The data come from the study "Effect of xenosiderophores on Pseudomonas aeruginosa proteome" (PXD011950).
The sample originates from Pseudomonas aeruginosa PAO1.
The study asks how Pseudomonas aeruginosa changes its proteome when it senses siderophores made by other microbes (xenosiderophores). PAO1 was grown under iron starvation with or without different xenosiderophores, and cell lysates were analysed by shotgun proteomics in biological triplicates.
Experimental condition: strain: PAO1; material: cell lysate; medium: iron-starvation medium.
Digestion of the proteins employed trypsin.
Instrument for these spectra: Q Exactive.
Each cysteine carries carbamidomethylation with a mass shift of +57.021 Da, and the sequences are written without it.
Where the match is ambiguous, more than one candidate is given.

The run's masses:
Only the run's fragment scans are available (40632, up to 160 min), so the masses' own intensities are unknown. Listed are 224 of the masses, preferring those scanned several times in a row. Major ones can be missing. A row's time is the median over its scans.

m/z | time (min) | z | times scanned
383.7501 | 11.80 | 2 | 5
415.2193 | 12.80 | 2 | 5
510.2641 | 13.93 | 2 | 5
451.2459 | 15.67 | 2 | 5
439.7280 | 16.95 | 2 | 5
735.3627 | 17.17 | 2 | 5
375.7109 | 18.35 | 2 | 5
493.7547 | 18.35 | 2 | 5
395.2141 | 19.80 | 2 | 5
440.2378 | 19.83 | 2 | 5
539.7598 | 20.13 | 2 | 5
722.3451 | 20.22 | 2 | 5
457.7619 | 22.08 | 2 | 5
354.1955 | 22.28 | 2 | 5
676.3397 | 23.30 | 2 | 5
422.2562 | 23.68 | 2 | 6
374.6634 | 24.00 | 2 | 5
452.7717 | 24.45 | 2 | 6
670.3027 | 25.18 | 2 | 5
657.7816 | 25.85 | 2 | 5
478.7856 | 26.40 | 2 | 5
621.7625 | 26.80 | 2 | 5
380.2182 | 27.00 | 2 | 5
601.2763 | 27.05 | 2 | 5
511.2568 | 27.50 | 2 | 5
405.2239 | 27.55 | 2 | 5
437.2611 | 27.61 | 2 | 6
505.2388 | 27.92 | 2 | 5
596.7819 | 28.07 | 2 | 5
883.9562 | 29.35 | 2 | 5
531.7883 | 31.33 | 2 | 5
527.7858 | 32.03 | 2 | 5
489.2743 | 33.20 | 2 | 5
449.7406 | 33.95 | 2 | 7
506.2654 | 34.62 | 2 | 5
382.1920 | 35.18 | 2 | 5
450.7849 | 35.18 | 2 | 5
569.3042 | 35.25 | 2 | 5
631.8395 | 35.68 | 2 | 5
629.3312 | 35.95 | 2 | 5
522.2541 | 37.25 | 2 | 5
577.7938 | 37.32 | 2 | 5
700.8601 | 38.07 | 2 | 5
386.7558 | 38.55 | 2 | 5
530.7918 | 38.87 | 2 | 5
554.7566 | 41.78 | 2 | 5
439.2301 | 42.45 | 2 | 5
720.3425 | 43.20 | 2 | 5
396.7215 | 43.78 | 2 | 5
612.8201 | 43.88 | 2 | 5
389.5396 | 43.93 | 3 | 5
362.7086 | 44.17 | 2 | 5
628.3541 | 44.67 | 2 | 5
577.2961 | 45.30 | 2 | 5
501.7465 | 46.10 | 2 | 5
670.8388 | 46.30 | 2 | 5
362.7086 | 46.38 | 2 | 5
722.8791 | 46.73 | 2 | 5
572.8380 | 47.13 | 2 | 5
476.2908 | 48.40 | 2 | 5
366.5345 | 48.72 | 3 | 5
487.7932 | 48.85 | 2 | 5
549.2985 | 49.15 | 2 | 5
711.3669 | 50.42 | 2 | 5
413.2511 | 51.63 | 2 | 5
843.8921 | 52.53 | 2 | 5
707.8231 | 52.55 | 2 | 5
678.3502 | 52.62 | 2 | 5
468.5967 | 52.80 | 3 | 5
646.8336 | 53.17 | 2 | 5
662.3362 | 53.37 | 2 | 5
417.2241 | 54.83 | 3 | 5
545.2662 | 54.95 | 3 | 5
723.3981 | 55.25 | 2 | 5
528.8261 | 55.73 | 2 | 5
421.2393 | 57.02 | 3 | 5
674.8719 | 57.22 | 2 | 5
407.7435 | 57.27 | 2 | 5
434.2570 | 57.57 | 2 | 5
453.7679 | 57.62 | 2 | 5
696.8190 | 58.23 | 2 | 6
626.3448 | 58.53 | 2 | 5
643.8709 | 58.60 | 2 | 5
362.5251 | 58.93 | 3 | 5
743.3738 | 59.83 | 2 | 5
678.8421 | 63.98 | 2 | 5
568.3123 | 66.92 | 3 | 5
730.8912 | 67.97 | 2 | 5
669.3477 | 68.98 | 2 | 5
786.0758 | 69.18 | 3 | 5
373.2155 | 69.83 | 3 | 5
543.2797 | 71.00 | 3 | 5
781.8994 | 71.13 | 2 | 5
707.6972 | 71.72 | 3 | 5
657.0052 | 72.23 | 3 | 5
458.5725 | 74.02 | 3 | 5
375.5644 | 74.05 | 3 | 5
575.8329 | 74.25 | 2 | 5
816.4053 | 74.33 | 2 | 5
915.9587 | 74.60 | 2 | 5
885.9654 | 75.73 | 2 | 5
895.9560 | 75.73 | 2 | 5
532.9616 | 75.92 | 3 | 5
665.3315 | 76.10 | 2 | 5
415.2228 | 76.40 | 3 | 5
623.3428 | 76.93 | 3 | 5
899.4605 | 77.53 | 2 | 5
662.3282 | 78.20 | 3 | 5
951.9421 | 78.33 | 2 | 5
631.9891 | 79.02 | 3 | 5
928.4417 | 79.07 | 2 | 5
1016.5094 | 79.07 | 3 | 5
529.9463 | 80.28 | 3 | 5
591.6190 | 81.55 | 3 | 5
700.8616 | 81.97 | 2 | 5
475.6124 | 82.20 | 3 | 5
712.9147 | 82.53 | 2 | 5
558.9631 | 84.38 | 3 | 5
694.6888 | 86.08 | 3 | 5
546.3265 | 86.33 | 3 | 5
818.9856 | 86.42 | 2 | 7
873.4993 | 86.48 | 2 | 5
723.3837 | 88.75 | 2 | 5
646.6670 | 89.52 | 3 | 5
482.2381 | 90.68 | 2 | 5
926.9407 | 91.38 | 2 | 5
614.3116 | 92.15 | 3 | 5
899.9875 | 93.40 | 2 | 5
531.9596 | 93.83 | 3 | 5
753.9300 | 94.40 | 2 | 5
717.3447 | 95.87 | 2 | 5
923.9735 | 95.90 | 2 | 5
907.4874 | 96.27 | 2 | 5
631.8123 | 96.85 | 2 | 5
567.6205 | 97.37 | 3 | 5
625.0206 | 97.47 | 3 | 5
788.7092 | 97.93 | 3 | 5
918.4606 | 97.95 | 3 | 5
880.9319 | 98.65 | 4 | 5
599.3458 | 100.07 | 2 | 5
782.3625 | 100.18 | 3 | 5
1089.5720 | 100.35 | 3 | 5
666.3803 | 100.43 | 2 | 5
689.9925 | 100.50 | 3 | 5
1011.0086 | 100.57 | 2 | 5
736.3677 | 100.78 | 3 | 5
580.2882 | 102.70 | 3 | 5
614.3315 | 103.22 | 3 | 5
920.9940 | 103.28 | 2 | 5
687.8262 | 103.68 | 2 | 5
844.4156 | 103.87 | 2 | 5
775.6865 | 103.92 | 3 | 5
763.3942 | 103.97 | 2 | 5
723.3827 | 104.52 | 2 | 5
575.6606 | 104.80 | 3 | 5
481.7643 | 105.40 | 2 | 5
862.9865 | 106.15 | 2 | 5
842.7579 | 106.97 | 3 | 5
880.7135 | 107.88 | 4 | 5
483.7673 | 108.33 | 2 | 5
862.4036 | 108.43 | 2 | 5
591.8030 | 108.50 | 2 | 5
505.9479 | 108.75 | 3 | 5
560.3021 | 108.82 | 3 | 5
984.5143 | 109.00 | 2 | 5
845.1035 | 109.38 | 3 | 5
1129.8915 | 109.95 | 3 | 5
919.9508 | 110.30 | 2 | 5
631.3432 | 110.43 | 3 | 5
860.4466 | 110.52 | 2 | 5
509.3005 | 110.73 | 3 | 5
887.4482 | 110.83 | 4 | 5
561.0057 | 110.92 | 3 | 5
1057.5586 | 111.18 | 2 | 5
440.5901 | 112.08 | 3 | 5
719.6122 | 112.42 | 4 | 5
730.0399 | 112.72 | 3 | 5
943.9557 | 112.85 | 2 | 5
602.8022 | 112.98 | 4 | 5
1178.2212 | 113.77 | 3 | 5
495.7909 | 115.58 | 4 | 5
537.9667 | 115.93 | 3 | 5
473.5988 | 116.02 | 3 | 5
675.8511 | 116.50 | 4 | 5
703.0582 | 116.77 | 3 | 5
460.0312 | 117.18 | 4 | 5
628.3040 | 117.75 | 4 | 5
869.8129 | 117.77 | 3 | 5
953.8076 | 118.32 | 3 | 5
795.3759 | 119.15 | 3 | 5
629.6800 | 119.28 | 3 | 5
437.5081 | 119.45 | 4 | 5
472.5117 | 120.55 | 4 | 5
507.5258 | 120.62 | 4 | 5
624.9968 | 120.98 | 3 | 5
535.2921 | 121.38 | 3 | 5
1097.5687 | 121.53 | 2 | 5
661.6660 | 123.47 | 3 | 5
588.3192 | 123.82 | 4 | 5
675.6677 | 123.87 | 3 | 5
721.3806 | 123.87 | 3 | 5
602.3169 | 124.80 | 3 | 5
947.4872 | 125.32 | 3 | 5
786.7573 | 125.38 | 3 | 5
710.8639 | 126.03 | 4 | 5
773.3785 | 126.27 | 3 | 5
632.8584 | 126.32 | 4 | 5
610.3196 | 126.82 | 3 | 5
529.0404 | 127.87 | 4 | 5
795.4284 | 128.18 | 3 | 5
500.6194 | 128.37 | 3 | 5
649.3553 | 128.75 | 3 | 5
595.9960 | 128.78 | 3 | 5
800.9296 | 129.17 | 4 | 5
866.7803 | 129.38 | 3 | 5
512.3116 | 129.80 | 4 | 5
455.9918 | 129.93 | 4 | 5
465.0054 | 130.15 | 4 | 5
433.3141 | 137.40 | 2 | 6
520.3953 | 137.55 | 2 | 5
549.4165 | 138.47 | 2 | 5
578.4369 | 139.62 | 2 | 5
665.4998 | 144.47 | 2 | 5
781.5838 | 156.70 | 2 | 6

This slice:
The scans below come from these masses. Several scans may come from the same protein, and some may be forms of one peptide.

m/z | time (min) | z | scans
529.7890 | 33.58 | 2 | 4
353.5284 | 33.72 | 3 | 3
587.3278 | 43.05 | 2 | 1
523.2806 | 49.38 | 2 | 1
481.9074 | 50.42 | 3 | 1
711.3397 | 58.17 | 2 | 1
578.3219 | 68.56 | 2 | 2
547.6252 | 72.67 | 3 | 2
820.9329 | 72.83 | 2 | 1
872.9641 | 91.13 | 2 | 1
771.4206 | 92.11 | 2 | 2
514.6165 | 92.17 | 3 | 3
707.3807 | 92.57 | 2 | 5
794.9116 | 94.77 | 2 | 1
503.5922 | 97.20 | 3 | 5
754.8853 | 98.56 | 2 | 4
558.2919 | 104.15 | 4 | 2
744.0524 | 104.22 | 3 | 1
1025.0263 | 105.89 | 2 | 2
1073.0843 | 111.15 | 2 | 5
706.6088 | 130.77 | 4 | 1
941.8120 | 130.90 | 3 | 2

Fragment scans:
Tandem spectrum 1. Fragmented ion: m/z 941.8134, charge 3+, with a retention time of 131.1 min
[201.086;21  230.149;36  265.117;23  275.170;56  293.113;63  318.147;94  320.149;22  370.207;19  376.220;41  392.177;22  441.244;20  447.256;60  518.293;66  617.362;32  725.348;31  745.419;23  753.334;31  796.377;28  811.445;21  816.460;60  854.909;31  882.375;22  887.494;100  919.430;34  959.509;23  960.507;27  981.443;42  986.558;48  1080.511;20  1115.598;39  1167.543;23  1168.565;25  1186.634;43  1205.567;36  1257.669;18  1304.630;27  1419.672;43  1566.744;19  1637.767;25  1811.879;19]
Candidate: YEVGEGIEKAEVDFAAEVAAQVAATKQ
Posterior probability: 90%
From: Elongation factor Ts (tsf, O82851)
Ion assignments:
- y(9), 887.49
- y(5), 518.29
- b(2), 293.11
- y(4), 447.26
- y(8), 816.46
- y(2), 275.17
- y(10), 986.56
- b(13), 1419.67
- y(12), 1186.63
- y(3), 376.22
- y(11), 1115.60
- b(11), 1205.57
- int. TK, 230.15
- b(17) 2+, 919.43
- y(6), 617.36
- b(16) 2+, 854.91
- b(12), 1304.63
- b(15), 1637.77
- a(2), 265.12
- y(7), 745.42
- b(3), 392.18
- int. AE, 201.09
- int. VAAQ, 370.21
- b(14), 1566.74
- y(13), 1257.67

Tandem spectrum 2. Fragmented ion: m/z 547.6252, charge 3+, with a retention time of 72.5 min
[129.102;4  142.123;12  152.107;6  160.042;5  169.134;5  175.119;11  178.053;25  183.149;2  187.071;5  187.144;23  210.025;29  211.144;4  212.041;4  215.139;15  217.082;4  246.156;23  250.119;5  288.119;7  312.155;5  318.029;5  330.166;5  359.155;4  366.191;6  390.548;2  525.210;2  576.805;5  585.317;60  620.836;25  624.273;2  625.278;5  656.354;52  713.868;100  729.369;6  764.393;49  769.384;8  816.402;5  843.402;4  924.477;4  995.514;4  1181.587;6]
Candidate: LTDAAPLVEAREEAR
Posterior probability: 99%
From: Elongation factor Ts (tsf, O82851)
Ion assignments:
- y(13) 2+, 713.87
- y(10) 2+, 585.32
- y(12) 2+, 656.35
- y(14) 2+, 764.39
- y(11) 2+, 620.84
- a(2), 187.14
- y(2), 246.16
- b(2), 215.14
- y(1), 175.12
- int. TDA, 288.12
- y(6) 2+, 366.19
- y(10)-NH3 2+, 576.81
- b(3), 330.17
- int. DA, 187.07
- b(3)-H2O, 312.16
- y(7)-NH3, 843.40
- int. TDAA, 359.16
- int. TD, 217.08
- int. PL, 211.14
- int. PL-CO, 183.15

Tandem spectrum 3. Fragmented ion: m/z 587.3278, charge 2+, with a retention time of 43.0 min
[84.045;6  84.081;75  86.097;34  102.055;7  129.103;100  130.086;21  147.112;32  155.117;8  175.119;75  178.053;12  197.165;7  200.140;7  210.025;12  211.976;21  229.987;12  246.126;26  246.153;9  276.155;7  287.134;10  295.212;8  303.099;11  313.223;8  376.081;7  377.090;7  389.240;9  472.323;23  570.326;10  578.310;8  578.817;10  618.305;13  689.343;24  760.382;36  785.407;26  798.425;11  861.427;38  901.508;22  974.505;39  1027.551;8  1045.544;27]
Candidate: KALTAAGGDIEK
Posterior probability: 99%
From: Elongation factor Ts (tsf, O82851)
Ion assignments:
- y(1)-H2O, 129.10
- K-NH3 immonium, 84.08
- y(10), 974.51
- y(9), 861.43
- y(8), 760.38
- L/I immonium, 86.10
- y(1), 147.11
- y(11), 1045.54
- b(9), 785.41
- y(7), 689.34
- y(1)-NH3, 130.09
- y(6), 618.31
- precursor-NH3 2+, 578.82
- y(3), 389.24
- b(3)-H2O, 295.21
- b(3), 313.22
- b(11), 1027.55
- y(2), 276.16
- b(2), 200.14
- E immonium, 102.06
- E-H2O immonium, 84.05

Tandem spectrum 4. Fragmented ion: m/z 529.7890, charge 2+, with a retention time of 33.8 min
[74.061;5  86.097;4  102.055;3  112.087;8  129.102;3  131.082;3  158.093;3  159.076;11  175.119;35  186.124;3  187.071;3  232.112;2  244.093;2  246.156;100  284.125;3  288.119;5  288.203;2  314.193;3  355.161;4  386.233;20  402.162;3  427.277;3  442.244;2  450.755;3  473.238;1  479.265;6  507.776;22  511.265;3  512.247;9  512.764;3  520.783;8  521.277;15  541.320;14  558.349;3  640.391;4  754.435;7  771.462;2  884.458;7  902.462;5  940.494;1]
Candidate: TGENVNIRR
Posterior probability: 99%
From: Elongation factor Ts (tsf, O82851)
Ion assignments:
- y(1), 175.12
- y(6) 2+, 386.23
- precursor-NH3 2+, 521.28
- y(4)-NH3, 541.32
- b(2), 159.08
- R-NH3 immonium, 112.09
- precursor-H2O 2+, 520.78
- b(8), 884.46
- y(6)-NH3, 754.44
- y(8) 2+, 479.27
- a(1), 74.06
- b(3), 288.12
- y(5)-NH3, 640.39
- L/I immonium, 86.10
- a(2), 131.08
- y(2)-NH3, 314.19
- b(4), 402.16
- E immonium, 102.06
- y(3)-NH3, 427.28
- int. GE, 187.07
- y(7) 2+, 450.76
- y(1)-NH3, 158.09
- y(4), 558.35
- int. EN, 244.09
- y(6), 771.46
- y(7)-NH3 2+, 442.24
- y(8)-NH3, 940.49

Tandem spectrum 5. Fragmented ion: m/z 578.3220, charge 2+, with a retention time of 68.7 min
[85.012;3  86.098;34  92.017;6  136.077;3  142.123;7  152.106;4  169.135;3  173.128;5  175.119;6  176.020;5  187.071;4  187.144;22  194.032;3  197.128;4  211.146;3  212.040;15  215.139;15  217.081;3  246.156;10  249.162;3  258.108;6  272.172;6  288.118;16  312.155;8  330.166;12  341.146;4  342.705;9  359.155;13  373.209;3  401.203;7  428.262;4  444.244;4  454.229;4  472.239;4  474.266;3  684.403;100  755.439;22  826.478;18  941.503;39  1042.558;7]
Relative to scan 2, this peptide measures about 485.22 Da lighter. Shared peaks include scan 2's b(2), b(3), y(1) and y(2). Shifted by that mass, divided by the ion's charge: that scan's y(10) 2+ to 342.71 (y(6) 2+ here).
Candidate: LTDAAPLVEAR
Posterior probability: 99%
From: Elongation factor Ts (tsf, O82851)
Ion assignments:
- y(6), 684.40
- y(9), 941.50
- L/I immonium, 86.10
- y(7), 755.44
- a(2), 187.14
- y(8), 826.48
- int. TDA, 288.12
- b(2), 215.14
- int. TDAA, 359.16
- b(3), 330.17
- y(2), 246.16
- y(6) 2+, 342.71
- b(3)-H2O, 312.16
- b(4), 401.20
- y(10), 1042.56
- int. DAA, 258.11
- y(1), 175.12
- int. DA, 187.07
- b(2)-H2O, 197.13
- b(5), 472.24
- b(5)-H2O, 454.23
- a(5), 444.24
- int. TD, 217.08
- y(4), 474.27
- int. PL, 211.15
- a(4), 373.21

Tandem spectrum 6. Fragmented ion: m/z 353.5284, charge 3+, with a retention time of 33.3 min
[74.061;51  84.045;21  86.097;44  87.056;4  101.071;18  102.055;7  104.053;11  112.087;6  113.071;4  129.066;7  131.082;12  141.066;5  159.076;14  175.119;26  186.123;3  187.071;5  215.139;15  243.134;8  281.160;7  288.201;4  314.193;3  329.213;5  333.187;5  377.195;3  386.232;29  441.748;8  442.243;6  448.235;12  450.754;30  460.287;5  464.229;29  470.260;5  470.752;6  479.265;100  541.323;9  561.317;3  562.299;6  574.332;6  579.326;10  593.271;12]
Same neutral mass as scan 4, in a different charge state and at about the same time. Recurring here: scan 4's b(2), y(1), y(6) 2+, y(7) 2+ and y(8) 2+.
Candidate: TGENVNIRR
Posterior probability: 99%
From: Elongation factor Ts (tsf, O82851)
Ion assignments:
- y(8) 2+, 479.27
- a(1), 74.06
- L/I immonium, 86.10
- y(7) 2+, 450.75
- y(6) 2+, 386.23
- y(1), 175.12
- E-H2O immonium, 84.05
- b(2), 159.08
- a(2), 131.08
- y(4)-NH3, 541.32
- y(7)-H2O 2+, 441.75
- E immonium, 102.06
- y(8)-NH3 2+, 470.75
- R-NH3 immonium, 112.09
- y(7)-NH3 2+, 442.24
- y(8)-H2O 2+, 470.26
- int. GE, 187.07
- b(2)-H2O, 141.07
- y(5) 2+, 329.21
- N immonium, 87.06
- y(2)-NH3, 314.19

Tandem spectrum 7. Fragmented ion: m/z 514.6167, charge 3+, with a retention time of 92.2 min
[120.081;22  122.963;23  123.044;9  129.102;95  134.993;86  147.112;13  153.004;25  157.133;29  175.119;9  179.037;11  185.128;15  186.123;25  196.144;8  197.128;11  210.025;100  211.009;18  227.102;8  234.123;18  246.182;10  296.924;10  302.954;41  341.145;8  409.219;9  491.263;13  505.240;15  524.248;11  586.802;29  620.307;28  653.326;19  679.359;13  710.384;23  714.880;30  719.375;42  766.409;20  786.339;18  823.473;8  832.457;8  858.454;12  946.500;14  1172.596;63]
Candidate: IAGKPENIVENMVK
Posterior probability: 99%
From: Elongation factor Ts (tsf, O82851)
Ion assignments:
- y(1)-H2O, 129.10
- y(10), 1172.60
- y(6), 719.38
- y(13) 2+, 714.88
- y(10) 2+, 586.80
- a(2), 157.13
- y(5), 620.31
- b(7), 710.38
- b(2), 185.13
- y(8), 946.50
- y(4), 491.26
- y(12) 2+, 679.36
- y(1), 147.11
- y(2), 246.18
- int. PEN, 341.15
- b(8), 823.47
- y(7), 832.46

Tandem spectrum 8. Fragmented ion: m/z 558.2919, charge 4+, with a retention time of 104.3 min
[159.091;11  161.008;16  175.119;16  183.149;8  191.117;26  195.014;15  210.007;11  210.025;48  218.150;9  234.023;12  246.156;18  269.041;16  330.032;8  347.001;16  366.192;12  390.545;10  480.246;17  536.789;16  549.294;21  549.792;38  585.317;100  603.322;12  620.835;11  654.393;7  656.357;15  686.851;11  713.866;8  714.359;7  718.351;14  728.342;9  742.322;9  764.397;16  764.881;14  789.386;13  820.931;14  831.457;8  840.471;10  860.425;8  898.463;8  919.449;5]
Relative to scan 2, the neutral mass is about 589.28 Da heavier. Shared peaks include that scan's y(1), y(2), y(6) 2+, y(10) 2+, y(11) 2+, y(12) 2+, y(13) 2+ and y(14) 2+. Shifted by that mass: scan 2's b(3) to 919.45 (b(8) here).
Candidate: AFNEKLTDAAPLVEAREEAR
Posterior probability: 99%
From: Elongation factor Ts (tsf, O82851)
Ion assignments:
- y(10) 2+, 585.32
- a(2), 191.12
- y(2), 246.16
- y(8) 2+, 480.25
- y(1), 175.12
- y(9) 2+, 536.79
- y(14) 2+, 764.40
- y(12) 2+, 656.36
- y(15) 2+, 820.93
- y(6) 2+, 366.19
- y(11) 2+, 620.84
- y(10) 3+, 390.55
- y(13) 2+, 713.87
- y(7), 860.43
- y(6)-NH3, 714.36
- b(8), 919.45

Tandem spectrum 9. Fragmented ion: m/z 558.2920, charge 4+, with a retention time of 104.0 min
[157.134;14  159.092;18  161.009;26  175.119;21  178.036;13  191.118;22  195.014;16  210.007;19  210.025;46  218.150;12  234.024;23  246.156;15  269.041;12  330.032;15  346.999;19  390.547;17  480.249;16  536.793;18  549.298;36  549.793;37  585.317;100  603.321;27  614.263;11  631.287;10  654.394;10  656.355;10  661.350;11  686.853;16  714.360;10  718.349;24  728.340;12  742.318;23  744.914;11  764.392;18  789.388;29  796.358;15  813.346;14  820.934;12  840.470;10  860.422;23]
Same precursor as scan 8 and at about the same time. The peaks in common include that scan's y(7), y(8) 2+, y(9) 2+, y(10) 2+, y(10) 3+, y(12) 2+, y(14) 2+ and y(15) 2+.
Candidate: AFNEKLTDAAPLVEAREEAR
Posterior probability: 90%
From: Elongation factor Ts (tsf, O82851)
Ion assignments:
- y(10) 2+, 585.32
- y(7), 860.42
- a(2), 191.12
- y(1), 175.12
- y(9) 2+, 536.79
- y(14) 2+, 764.39
- y(10) 3+, 390.55
- y(8) 2+, 480.25
- y(2), 246.16
- y(15) 2+, 820.93
- y(12) 2+, 656.36

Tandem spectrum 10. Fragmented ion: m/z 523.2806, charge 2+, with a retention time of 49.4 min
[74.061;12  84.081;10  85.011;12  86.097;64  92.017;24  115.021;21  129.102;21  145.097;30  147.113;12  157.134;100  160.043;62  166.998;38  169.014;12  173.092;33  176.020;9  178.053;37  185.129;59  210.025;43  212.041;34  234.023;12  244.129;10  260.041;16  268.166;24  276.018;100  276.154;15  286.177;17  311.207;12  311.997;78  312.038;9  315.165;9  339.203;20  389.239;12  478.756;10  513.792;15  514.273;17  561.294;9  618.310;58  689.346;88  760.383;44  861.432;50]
Relative to scan 3, the neutral mass is about 128.09 Da lighter. Recurring here: scan 3's y(1), y(2), y(3), y(6), y(7), y(8) and y(9). Moved by the same mass: scan 3's b(3) to 185.13 (b(2) here).
Candidate: ALTAAGGDIEK
Posterior probability: 99%
From: Elongation factor Ts (tsf, O82851)
Ion assignments:
- a(2), 157.13
- y(7), 689.35
- L/I immonium, 86.10
- b(2), 185.13
- y(6), 618.31
- y(9), 861.43
- y(8), 760.38
- int. TA, 173.09
- int. TA-CO, 145.10
- b(3)-H2O, 268.17
- y(1)-H2O, 129.10
- b(4)-H2O, 339.20
- precursor-H2O 2+, 514.27
- b(3), 286.18
- y(2), 276.15
- T immonium, 74.06
- y(3), 389.24
- y(1), 147.11
- K-NH3 immonium, 84.08
- y(10)-H2O 2+, 478.76
- int. TAA, 244.13
- y(5), 561.29

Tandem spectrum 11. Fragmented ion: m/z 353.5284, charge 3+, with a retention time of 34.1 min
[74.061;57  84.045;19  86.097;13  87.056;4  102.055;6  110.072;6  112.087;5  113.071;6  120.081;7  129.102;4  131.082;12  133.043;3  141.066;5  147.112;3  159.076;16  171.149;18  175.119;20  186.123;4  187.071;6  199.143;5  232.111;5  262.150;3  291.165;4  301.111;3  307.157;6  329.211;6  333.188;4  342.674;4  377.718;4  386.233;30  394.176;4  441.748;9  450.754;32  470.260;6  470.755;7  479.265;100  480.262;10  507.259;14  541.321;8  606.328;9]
Same precursor as scan 6. Recurring here: scan 6's b(2), y(1), y(5) 2+, y(6) 2+, y(7) 2+ and y(8) 2+.
Candidate: TGENVNIRR
Posterior probability: 99%
From: Elongation factor Ts (tsf, O82851)
Ion assignments:
- y(8) 2+, 479.27
- a(1), 74.06
- y(7) 2+, 450.75
- y(6) 2+, 386.23
- y(1), 175.12
- E-H2O immonium, 84.05
- b(2), 159.08
- L/I immonium, 86.10
- a(2), 131.08
- y(7)-H2O 2+, 441.75
- y(4)-NH3, 541.32
- y(8)-NH3 2+, 470.76
- E immonium, 102.06
- y(8)-H2O 2+, 470.26
- y(5) 2+, 329.21
- int. GE, 187.07
- b(2)-H2O, 141.07
- R-NH3 immonium, 112.09
- y(6)-NH3 2+, 377.72
- N immonium, 87.06

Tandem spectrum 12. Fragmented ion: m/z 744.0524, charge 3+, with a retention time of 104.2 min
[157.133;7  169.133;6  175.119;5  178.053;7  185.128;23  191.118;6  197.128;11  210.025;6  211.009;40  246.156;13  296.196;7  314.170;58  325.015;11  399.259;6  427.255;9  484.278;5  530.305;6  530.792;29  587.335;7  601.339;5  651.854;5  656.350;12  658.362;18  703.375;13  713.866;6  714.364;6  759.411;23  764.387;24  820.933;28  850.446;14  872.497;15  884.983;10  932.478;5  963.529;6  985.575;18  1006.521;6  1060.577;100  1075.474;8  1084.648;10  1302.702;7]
The same neutral mass as scan 8, in a different charge state and at about the same time. Shared peaks include that scan's y(1), y(2), y(12) 2+, y(13) 2+, y(14) 2+ and y(15) 2+.
Candidate: AFNEKLTDAAPLVEAREEAR
Posterior probability: 90%
From: Elongation factor Ts (tsf, O82851)
Ion assignments:
- y(15) 2+, 820.93
- y(14) 2+, 764.39
- y(2), 246.16
- b(6), 703.38
- y(12) 2+, 656.35
- y(16) 2+, 884.98
- y(13) 2+ M+1, 714.36
- y(13) 2+, 713.87
- y(18) 2+, 1006.52
- a(2), 191.12
- y(1), 175.12
Probably mixed in: IAELPLFAAEERK, 2+, precursor 743.92. Ions: b(2) 185.13, b(3) 314.17, b(4) 427.26, y(7) 850.45, y(8) 963.53, y(9) 1060.58, y(11) 1302.70

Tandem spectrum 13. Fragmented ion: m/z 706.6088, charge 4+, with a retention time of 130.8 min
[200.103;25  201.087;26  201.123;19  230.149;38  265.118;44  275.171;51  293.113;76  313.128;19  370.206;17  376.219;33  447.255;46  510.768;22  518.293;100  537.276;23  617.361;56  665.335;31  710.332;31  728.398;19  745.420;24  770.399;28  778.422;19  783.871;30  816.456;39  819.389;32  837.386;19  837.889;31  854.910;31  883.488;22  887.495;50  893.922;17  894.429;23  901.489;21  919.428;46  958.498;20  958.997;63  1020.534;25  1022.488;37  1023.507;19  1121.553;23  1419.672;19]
Same neutral mass as scan 1, at another charge and at about the same time. Recurring here: that scan's y(2), y(3), y(4), y(5), y(6), y(7), y(8) and y(9).
Candidate: YEVGEGIEKAEVDFAAEVAAQVAATKQ
Posterior probability: 99%
From: Elongation factor Ts (tsf, O82851)
Ion assignments:
- y(5), 518.29
- b(2), 293.11
- y(6), 617.36
- y(2), 275.17
- y(9), 887.50
- y(4), 447.26
- b(17) 2+, 919.43
- a(2), 265.12
- y(8), 816.46
- int. TK, 230.15
- y(3), 376.22
- b(15) 2+, 819.39
- b(16) 2+, 854.91
- b(13) 2+, 710.33
- b(14) 2+, 783.87
- int. AE, 201.09
- int. AQ, 200.10
- y(7), 745.42
- b(13), 1419.67
- y(7)-NH3, 728.40
- int. VAAQ, 370.21

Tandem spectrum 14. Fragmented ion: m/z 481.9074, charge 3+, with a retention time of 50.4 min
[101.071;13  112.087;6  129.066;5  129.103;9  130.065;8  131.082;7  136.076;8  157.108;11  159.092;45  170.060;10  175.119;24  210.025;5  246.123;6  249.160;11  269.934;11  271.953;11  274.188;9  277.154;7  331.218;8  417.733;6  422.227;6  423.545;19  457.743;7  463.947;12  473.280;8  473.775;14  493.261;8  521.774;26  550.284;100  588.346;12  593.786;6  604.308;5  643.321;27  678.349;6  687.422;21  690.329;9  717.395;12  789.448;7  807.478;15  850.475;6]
Candidate: ASWGGAAGSAAPERR
Posterior probability: 99%
From: Transcriptional repressor (PA2384, Q9I195)
Ion assignments:
- y(12) 2+, 550.28
- W immonium, 159.09
- y(13) 2+, 643.32
- y(11) 2+, 521.77
- y(1), 175.12
- int. GA-CO, 101.07
- y(1)-H2O, 157.11
- y(10) 2+, 493.26
- y(2), 331.22
- a(2), 131.08
- y(9) 2+, 457.74
- y(8) 2+, 422.23
- R-NH3 immonium, 112.09
- int. GA, 129.07

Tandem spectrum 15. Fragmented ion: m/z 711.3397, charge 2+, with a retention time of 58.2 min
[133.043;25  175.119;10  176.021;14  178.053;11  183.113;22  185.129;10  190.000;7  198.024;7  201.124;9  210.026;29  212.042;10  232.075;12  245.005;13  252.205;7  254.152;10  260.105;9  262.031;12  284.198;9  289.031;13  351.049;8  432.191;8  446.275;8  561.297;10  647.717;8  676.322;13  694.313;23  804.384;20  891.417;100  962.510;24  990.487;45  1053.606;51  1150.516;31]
Candidate: LSACVSQDDTVAR
Posterior probability: 99%
From: cyclic-guanylate-specific phosphodiesterase (morA, Q9HVI8)
Ion assignments:
- y(8), 891.42
- y(9), 990.49
- y(10), 1150.52
- C(cam) immonium, 133.04
- b(2)-H2O, 183.11
- y(7), 804.38
- y(6), 676.32
- int. AC, 232.08
- y(5), 561.30
- b(3)-H2O, 254.15
- y(1), 175.12
- int. CV, 260.11
- b(2), 201.12
- y(4), 446.28
- b(4), 432.19

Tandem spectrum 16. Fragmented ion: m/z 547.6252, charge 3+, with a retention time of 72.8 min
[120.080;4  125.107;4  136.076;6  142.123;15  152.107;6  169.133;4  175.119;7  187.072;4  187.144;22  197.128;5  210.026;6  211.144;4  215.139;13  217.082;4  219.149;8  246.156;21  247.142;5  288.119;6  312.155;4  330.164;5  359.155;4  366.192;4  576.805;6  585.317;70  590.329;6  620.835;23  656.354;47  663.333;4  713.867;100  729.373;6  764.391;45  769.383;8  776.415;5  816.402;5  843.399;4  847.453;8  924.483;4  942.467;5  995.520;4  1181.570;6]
Same precursor as scan 2 and at about the same time. The peaks in common include scan 2's y(1), y(2), y(6) 2+, y(10) 2+, y(11) 2+, y(12) 2+, y(13) 2+ and y(14) 2+.
Candidate: LTDAAPLVEAREEAR
Posterior probability: 99%
From: Elongation factor Ts (tsf, O82851)
Ion assignments:
- y(13) 2+, 713.87
- y(10) 2+, 585.32
- y(12) 2+, 656.35
- y(14) 2+, 764.39
- y(11) 2+, 620.84
- a(2), 187.14
- y(2), 246.16
- b(2), 215.14
- y(1), 175.12
- int. TDA, 288.12
- y(10)-NH3 2+, 576.81
- b(3), 330.16
- y(8)-NH3, 942.47
- b(2)-H2O, 197.13
- b(3)-H2O, 312.16
- y(6) 2+, 366.19
- int. DA, 187.07
- y(7)-NH3, 843.40
- int. TDAA, 359.16
- int. PL, 211.14
- int. TD, 217.08

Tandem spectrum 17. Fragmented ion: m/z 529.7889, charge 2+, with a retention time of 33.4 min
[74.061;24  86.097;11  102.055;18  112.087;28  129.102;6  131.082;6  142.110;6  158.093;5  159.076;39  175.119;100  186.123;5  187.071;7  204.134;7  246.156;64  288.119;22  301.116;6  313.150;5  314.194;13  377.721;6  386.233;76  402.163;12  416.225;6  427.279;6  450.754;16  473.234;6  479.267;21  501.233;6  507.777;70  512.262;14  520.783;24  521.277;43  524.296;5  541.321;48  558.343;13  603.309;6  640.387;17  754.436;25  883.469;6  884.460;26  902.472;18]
Same neutral mass as scan 6, in a different charge state and at about the same time. The peaks in common include scan 6's b(2), y(1), y(6) 2+, y(7) 2+ and y(8) 2+.
Candidate: TGENVNIRR
Posterior probability: 99%
From: Elongation factor Ts (tsf, O82851)
Ion assignments:
- y(1), 175.12
- y(6) 2+, 386.23
- y(4)-NH3, 541.32
- precursor-NH3 2+, 521.28
- b(2), 159.08
- R-NH3 immonium, 112.09
- b(8), 884.46
- y(6)-NH3, 754.44
- a(1), 74.06
- precursor-H2O 2+, 520.78
- b(3), 288.12
- y(8) 2+, 479.27
- E immonium, 102.06
- y(5)-NH3, 640.39
- y(7) 2+, 450.75
- y(4), 558.34
- y(2)-NH3, 314.19
- b(4), 402.16
- L/I immonium, 86.10
- int. GE, 187.07
- a(5), 473.23
- a(2), 131.08
- int. GEN, 301.12
- y(6)-NH3 2+, 377.72
- b(5), 501.23
- y(7)-NH3, 883.47
- y(3)-NH3, 427.28
- y(1)-NH3, 158.09

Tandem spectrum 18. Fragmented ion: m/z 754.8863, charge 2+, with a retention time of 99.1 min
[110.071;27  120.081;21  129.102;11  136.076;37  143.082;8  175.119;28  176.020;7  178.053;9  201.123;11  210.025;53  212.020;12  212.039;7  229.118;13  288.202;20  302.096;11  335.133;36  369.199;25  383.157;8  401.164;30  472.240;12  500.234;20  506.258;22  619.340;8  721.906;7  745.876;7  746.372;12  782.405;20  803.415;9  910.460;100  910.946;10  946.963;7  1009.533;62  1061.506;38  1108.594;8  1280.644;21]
Candidate: VEGDVVGAYLHGHR
Posterior probability: 99%
From: Elongation factor Ts (tsf, O82851)
Ion assignments:
- y(8), 910.46
- y(9), 1009.53
- Y immonium, 136.08
- b(4), 401.16
- y(1), 175.12
- H immonium, 110.07
- y(3), 369.20
- y(4), 506.26
- y(12), 1280.64
- y(6), 782.41
- b(5), 500.23
- b(2), 229.12
- a(5), 472.24
- precursor-NH3 2+, 746.37
- int. EGD, 302.10
- a(2), 201.12
- y(5), 619.34
- y(10), 1108.59
- b(4)-H2O, 383.16
- precursor-H2O 2+, 745.88

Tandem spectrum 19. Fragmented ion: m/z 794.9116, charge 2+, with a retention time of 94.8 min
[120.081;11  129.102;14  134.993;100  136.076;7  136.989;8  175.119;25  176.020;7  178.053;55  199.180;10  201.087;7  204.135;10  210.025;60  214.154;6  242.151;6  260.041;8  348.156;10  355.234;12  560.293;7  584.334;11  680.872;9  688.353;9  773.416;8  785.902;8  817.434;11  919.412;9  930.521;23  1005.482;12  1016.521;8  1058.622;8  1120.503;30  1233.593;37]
Candidate: LLQIDSTEQAWQR selected as M+1
Posterior probability: 99%
From: cyclic-guanylate-specific phosphodiesterase (morA, Q9HVI8)
Ion assignments:
- y(10), 1233.59
- y(9), 1120.50
- y(1), 175.12
- b(3), 355.23
- y(8), 1005.48
- a(2), 199.18
- y(5), 688.35
- precursor-NH3 2+, 785.90
- y(4), 560.29

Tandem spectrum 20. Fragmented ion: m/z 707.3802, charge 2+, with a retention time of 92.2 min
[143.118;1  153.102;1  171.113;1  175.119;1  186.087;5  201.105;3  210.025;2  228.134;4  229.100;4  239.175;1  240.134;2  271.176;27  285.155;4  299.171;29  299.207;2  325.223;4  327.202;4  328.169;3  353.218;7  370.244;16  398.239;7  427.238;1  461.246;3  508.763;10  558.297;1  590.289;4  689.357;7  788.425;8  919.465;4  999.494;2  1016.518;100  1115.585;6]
Candidate: unidentified

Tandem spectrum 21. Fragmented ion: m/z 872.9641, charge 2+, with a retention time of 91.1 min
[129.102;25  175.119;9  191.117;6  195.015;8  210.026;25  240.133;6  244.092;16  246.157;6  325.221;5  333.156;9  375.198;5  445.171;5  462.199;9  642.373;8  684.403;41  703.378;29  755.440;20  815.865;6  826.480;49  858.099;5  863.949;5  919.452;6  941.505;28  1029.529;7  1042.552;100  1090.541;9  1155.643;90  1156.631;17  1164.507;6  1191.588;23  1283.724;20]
Relative to scan 12, this peptide measures about 485.22 Da lighter. The peaks in common include that scan's b(6), y(1) and y(2). Moved by the same mass, divided by the ion's charge: that scan's y(16) 2+ to 642.37 (y(12) 2+ here).
Candidate: AFNEKLTDAAPLVEAR
Posterior probability: 99%
From: Elongation factor Ts (tsf, O82851)
Ion assignments:
- y(10), 1042.55
- y(11), 1155.64
- y(8), 826.48
- y(6), 684.40
- b(6), 703.38
- y(9), 941.51
- y(7), 755.44
- y(12), 1283.72
- int. NE, 244.09
- b(4), 462.20
- y(1), 175.12
- b(3), 333.16
- y(12) 2+, 642.37
- b(8), 919.45
- a(2), 191.12
- int. AAP, 240.13
- y(2), 246.16
- b(4)-NH3, 445.17
- y(3), 375.20

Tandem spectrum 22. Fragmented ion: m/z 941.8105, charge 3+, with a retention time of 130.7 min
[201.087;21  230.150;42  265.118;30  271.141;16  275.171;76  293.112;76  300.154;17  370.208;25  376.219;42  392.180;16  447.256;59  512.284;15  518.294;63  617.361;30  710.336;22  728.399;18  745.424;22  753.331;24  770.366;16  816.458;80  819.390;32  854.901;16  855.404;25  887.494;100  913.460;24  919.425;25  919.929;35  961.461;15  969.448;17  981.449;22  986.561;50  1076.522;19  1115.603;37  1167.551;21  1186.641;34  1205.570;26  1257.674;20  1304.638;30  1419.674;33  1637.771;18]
The same neutral mass as scan 13, in a different charge state and at about the same time. Recurring here: that scan's y(2), y(3), y(4), y(5), y(6), y(7), y(8) and y(9).
Candidate: YEVGEGIEKAEVDFAAEVAAQVAATKQ
Posterior probability: 99%
From: Elongation factor Ts (tsf, O82851)
Ion assignments:
- y(9), 887.49
- y(8), 816.46
- b(2), 293.11
- y(2), 275.17
- y(5), 518.29
- y(4), 447.26
- y(10), 986.56
- y(3), 376.22
- int. TK, 230.15
- y(11), 1115.60
- b(17) 2+ M+1, 919.93
- y(12), 1186.64
- b(13), 1419.67
- b(15) 2+, 819.39
- a(2), 265.12
- b(12), 1304.64
- y(6), 617.36
- b(11), 1205.57
- b(16) 2+ M+1, 855.40
- int. VAAQ, 370.21
- b(17) 2+, 919.43
- y(7), 745.42
- b(13) 2+, 710.34
- int. AE, 201.09
- y(13), 1257.67
- b(10), 1076.52
- y(7)-NH3, 728.40
- b(15), 1637.77
- int. EGI, 300.15
- b(3), 392.18
- b(16) 2+, 854.90
- int. AAQ, 271.14

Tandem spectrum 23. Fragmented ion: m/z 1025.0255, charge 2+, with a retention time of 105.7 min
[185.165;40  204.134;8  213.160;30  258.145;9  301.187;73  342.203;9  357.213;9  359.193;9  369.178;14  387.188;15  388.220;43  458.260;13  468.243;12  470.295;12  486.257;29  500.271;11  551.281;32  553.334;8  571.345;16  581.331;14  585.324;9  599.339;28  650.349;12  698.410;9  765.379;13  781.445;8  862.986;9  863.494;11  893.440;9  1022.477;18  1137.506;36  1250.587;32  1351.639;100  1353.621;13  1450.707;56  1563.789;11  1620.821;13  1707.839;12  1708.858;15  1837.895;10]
Candidate: LVESGLVTLDEQDVYSPGK
Posterior probability: 99%
From: Transcriptional repressor (PA2384, Q9I195)
Ion assignments:
- y(12), 1351.64
- y(3), 301.19
- y(13), 1450.71
- y(4), 388.22
- a(2), 185.17
- y(10), 1137.51
- y(11), 1250.59
- y(5), 551.28
- b(2), 213.16
- b(5), 486.26
- b(6), 599.34
- y(9), 1022.48
- a(6), 571.35
- int. ESGL, 387.19
- b(6)-H2O, 581.33
- a(5), 458.26
- y(7), 765.38
- y(15), 1620.82
- b(5)-H2O, 468.24
- y(16), 1707.84
- y(6), 650.35
- y(14), 1563.79
- int. SGL, 258.15
- y(8), 893.44
- int. SGLV, 357.21
- b(7), 698.41
- b(3), 342.20
- y(2), 204.13
- b(8)-H2O, 781.45

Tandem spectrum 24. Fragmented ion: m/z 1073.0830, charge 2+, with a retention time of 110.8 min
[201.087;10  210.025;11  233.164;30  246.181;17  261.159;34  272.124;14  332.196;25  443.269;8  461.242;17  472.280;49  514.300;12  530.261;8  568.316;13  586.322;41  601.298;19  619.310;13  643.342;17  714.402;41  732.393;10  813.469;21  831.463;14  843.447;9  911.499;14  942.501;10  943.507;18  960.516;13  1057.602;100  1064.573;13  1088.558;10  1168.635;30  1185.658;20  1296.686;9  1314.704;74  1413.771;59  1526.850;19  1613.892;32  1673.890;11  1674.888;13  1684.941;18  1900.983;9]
Candidate: FLAEASLVEQPFVKNPEVK
Posterior probability: 99%
From: Elongation factor Ts (tsf, O82851)
Ion assignments:
- y(9), 1057.60
- y(11), 1314.70
- y(12), 1413.77
- y(4), 472.28
- y(5), 586.32
- y(6), 714.40
- b(2), 261.16
- y(14), 1613.89
- a(2), 233.16
- y(10)-NH3, 1168.64
- b(3), 332.20
- y(7), 813.47
- y(10), 1185.66
- b(6)-H2O, 601.30
- y(13), 1526.85
- y(15), 1684.94
- y(8)-NH3, 943.51
- b(4), 461.24
- y(2), 246.18
- b(8), 831.46
- int. AEA, 272.12
- y(5)-H2O, 568.32
- b(6), 619.31
- b(9), 960.52
- precursor-NH3 2+, 1064.57
- b(15) M+1, 1674.89
- b(15), 1673.89
- b(7), 732.39
- b(10), 1088.56
- int. AE, 201.09
- b(9)-H2O, 942.50
- y(11)-H2O, 1296.69

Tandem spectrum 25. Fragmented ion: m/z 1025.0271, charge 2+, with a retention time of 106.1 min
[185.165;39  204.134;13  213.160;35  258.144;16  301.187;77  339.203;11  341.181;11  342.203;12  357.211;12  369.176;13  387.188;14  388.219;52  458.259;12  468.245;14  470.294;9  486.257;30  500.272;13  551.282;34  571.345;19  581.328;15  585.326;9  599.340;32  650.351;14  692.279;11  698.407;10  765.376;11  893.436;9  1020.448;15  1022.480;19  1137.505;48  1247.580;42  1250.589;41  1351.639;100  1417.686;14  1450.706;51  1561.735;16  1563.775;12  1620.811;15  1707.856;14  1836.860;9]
The same precursor as scan 23 and at about the same time. Recurring here: scan 23's y(8), y(9), y(10), y(11), y(12), y(13), y(15) and y(16).
Candidate: LVESGLVTLDEQDVYSPGK
Posterior probability: 99%
From: Transcriptional repressor (PA2384, Q9I195)
Ion assignments:
- y(12), 1351.64
- y(3), 301.19
- y(4), 388.22
- y(13), 1450.71
- y(10), 1137.51
- y(11), 1250.59
- a(2), 185.17
- b(2), 213.16
- y(5), 551.28
- b(6), 599.34
- b(5), 486.26
- y(9), 1022.48
- a(6), 571.35
- int. SGL, 258.14
- b(6)-H2O, 581.33
- y(15), 1620.81
- y(16), 1707.86
- int. ESGL, 387.19
- y(6), 650.35
- b(5)-H2O, 468.25
- y(2), 204.13
- a(5), 458.26
- b(3), 342.20
- y(7), 765.38
- b(7), 698.41
- y(8), 893.44
Probably mixed in: IGVSMGSGIGGLTNIENNCR, 2+, precursor 1024.99. Ions: b(4) 357.21, y(5) 692.28, y(8) 1020.45, y(11) 1247.58, y(13) 1417.69, y(15) 1561.74

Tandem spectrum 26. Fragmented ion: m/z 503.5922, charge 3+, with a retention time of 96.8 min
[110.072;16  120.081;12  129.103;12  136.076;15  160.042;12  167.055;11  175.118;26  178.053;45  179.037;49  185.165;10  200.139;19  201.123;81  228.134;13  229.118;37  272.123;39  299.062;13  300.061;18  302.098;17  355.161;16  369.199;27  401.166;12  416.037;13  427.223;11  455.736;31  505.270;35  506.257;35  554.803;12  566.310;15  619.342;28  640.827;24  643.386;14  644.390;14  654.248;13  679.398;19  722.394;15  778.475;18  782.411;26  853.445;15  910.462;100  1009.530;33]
The same neutral mass as scan 18, in a different charge state, but 2 min earlier. The peaks in common include scan 18's b(4), y(1), y(3), y(4), y(5), y(6), y(8) and y(9).
Candidate: VEGDVVGAYLHGHR
Posterior probability: 99%
From: Elongation factor Ts (tsf, O82851)
Ion assignments:
- y(8), 910.46
- a(2), 201.12
- int. GDV, 272.12
- b(2), 229.12
- y(9) 2+, 505.27
- y(4), 506.26
- y(9), 1009.53
- y(8) 2+, 455.74
- y(5), 619.34
- y(3), 369.20
- y(6), 782.41
- y(1), 175.12
- y(12) 2+, 640.83
- int. EGD, 302.10
- H immonium, 110.07
- Y immonium, 136.08
- y(7), 853.45
- int. VGA, 228.13
- b(4), 401.17
- y(10) 2+, 554.80
- y(7) 2+, 427.22

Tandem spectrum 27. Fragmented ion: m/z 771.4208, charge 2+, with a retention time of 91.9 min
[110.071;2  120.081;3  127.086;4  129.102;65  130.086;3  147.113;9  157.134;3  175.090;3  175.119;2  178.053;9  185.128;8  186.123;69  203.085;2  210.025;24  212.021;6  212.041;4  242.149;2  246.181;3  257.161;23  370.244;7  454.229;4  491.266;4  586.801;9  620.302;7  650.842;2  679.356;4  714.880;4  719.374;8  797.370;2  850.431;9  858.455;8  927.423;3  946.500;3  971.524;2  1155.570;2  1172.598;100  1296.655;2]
Same neutral mass as scan 7, at another charge and at about the same time. The peaks in common include scan 7's y(4), y(5), y(6), y(8), y(10), y(10) 2+, y(12) 2+ and y(13) 2+.
Candidate: IAGKPENIVENMVK
Posterior probability: 99%
From: Elongation factor Ts (tsf, O82851)
Ion assignments:
- y(10), 1172.60
- int. GK, 186.12
- y(1)-H2O, 129.10
- int. AGK, 257.16
- y(1), 147.11
- y(10) 2+, 586.80
- y(6), 719.37
- b(2), 185.13
- y(5), 620.30
- b(4), 370.24
- y(12) 2+, 679.36
- y(13) 2+, 714.88
- y(4), 491.27
- int. PENI, 454.23
- y(1)-NH3, 130.09
- y(8), 946.50
- a(2), 157.13
- y(2), 246.18
- b(3), 242.15
- y(11) 2+, 650.84
- b(12), 1296.66
- y(10)-NH3, 1155.57

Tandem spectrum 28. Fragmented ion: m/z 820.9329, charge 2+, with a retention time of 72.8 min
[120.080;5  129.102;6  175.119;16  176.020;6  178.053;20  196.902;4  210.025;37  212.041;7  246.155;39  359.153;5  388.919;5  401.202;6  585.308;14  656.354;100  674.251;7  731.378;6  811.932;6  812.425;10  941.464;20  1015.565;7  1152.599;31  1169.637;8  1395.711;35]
The same neutral mass as scan 2, in a different charge state and at about the same time. Recurring here: that scan's y(1), y(2) and y(12) 2+.
Candidate: LTDAAPLVEAREEAR
Posterior probability: 90%
From: Elongation factor Ts (tsf, O82851)
Ion assignments:
- y(12) 2+, 656.35
- y(2), 246.16
- b(13), 1395.71
- y(10)-NH3, 1152.60
- y(1), 175.12
- precursor-NH3 2+, 812.43
- y(10), 1169.64
- precursor-H2O 2+, 811.93
- y(6), 731.38
- b(4), 401.20
- int. TDAA, 359.15

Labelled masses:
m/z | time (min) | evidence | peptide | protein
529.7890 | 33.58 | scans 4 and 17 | TGENVNIRR | tsf
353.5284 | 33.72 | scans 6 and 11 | TGENVNIRR | tsf
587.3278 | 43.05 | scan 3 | KALTAAGGDIEK | tsf
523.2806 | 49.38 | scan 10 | ALTAAGGDIEK | tsf
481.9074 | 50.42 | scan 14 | ASWGGAAGSAAPERR | Transcriptional repressor (Q9I195)
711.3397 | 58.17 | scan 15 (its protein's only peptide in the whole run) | LSACVSQDDTVAR | morA (rests on one peptide)
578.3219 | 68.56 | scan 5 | LTDAAPLVEAR | tsf
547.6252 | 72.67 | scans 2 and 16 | LTDAAPLVEAREEAR | tsf
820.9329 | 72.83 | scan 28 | LTDAAPLVEAREEAR | tsf
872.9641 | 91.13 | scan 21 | AFNEKLTDAAPLVEAR | tsf
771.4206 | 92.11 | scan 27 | IAGKPENIVENMVK | tsf
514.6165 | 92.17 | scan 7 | IAGKPENIVENMVK | tsf
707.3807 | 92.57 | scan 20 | no label | -
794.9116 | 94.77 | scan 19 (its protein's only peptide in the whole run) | LLQIDSTEQAWQR selected as M+1 | morA (rests on one peptide)
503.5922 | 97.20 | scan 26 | VEGDVVGAYLHGHR | tsf
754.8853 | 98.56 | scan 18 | VEGDVVGAYLHGHR | tsf
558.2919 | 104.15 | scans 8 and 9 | AFNEKLTDAAPLVEAREEAR | tsf
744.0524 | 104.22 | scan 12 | AFNEKLTDAAPLVEAREEAR | tsf
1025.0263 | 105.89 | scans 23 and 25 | LVESGLVTLDEQDVYSPGK | Transcriptional repressor (Q9I195)
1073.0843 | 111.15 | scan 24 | FLAEASLVEQPFVKNPEVK | tsf
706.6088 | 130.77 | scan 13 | YEVGEGIEKAEVDFAAEVAAQVAATKQ | tsf
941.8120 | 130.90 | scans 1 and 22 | YEVGEGIEKAEVDFAAEVAAQVAATKQ | tsf

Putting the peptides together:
- Scans 1, 2, 3, 4, 5, 6, 7, 8, 9, 10, 11, 12, 13, 16, 17, 18, 21, 22, 24, 26, 27 and 28: 11 peptides of Elongation factor Ts (tsf, O82851). These scans cover residues 25-36, 102-121, 128-136, 140-153, 208-221, 227-245 and 263-289 of its 289 residues.
- Scans 14, 23 and 25: 2 peptides of Transcriptional repressor (PA2384, Q9I195). These scans cover residues 66-99 of its 107 residues.
- Scans 15 and 19: 2 peptides of cyclic-guanylate-specific phosphodiesterase (morA, Q9HVI8). These scans cover residues 491-503 and 1043-1055 of its 1415 residues.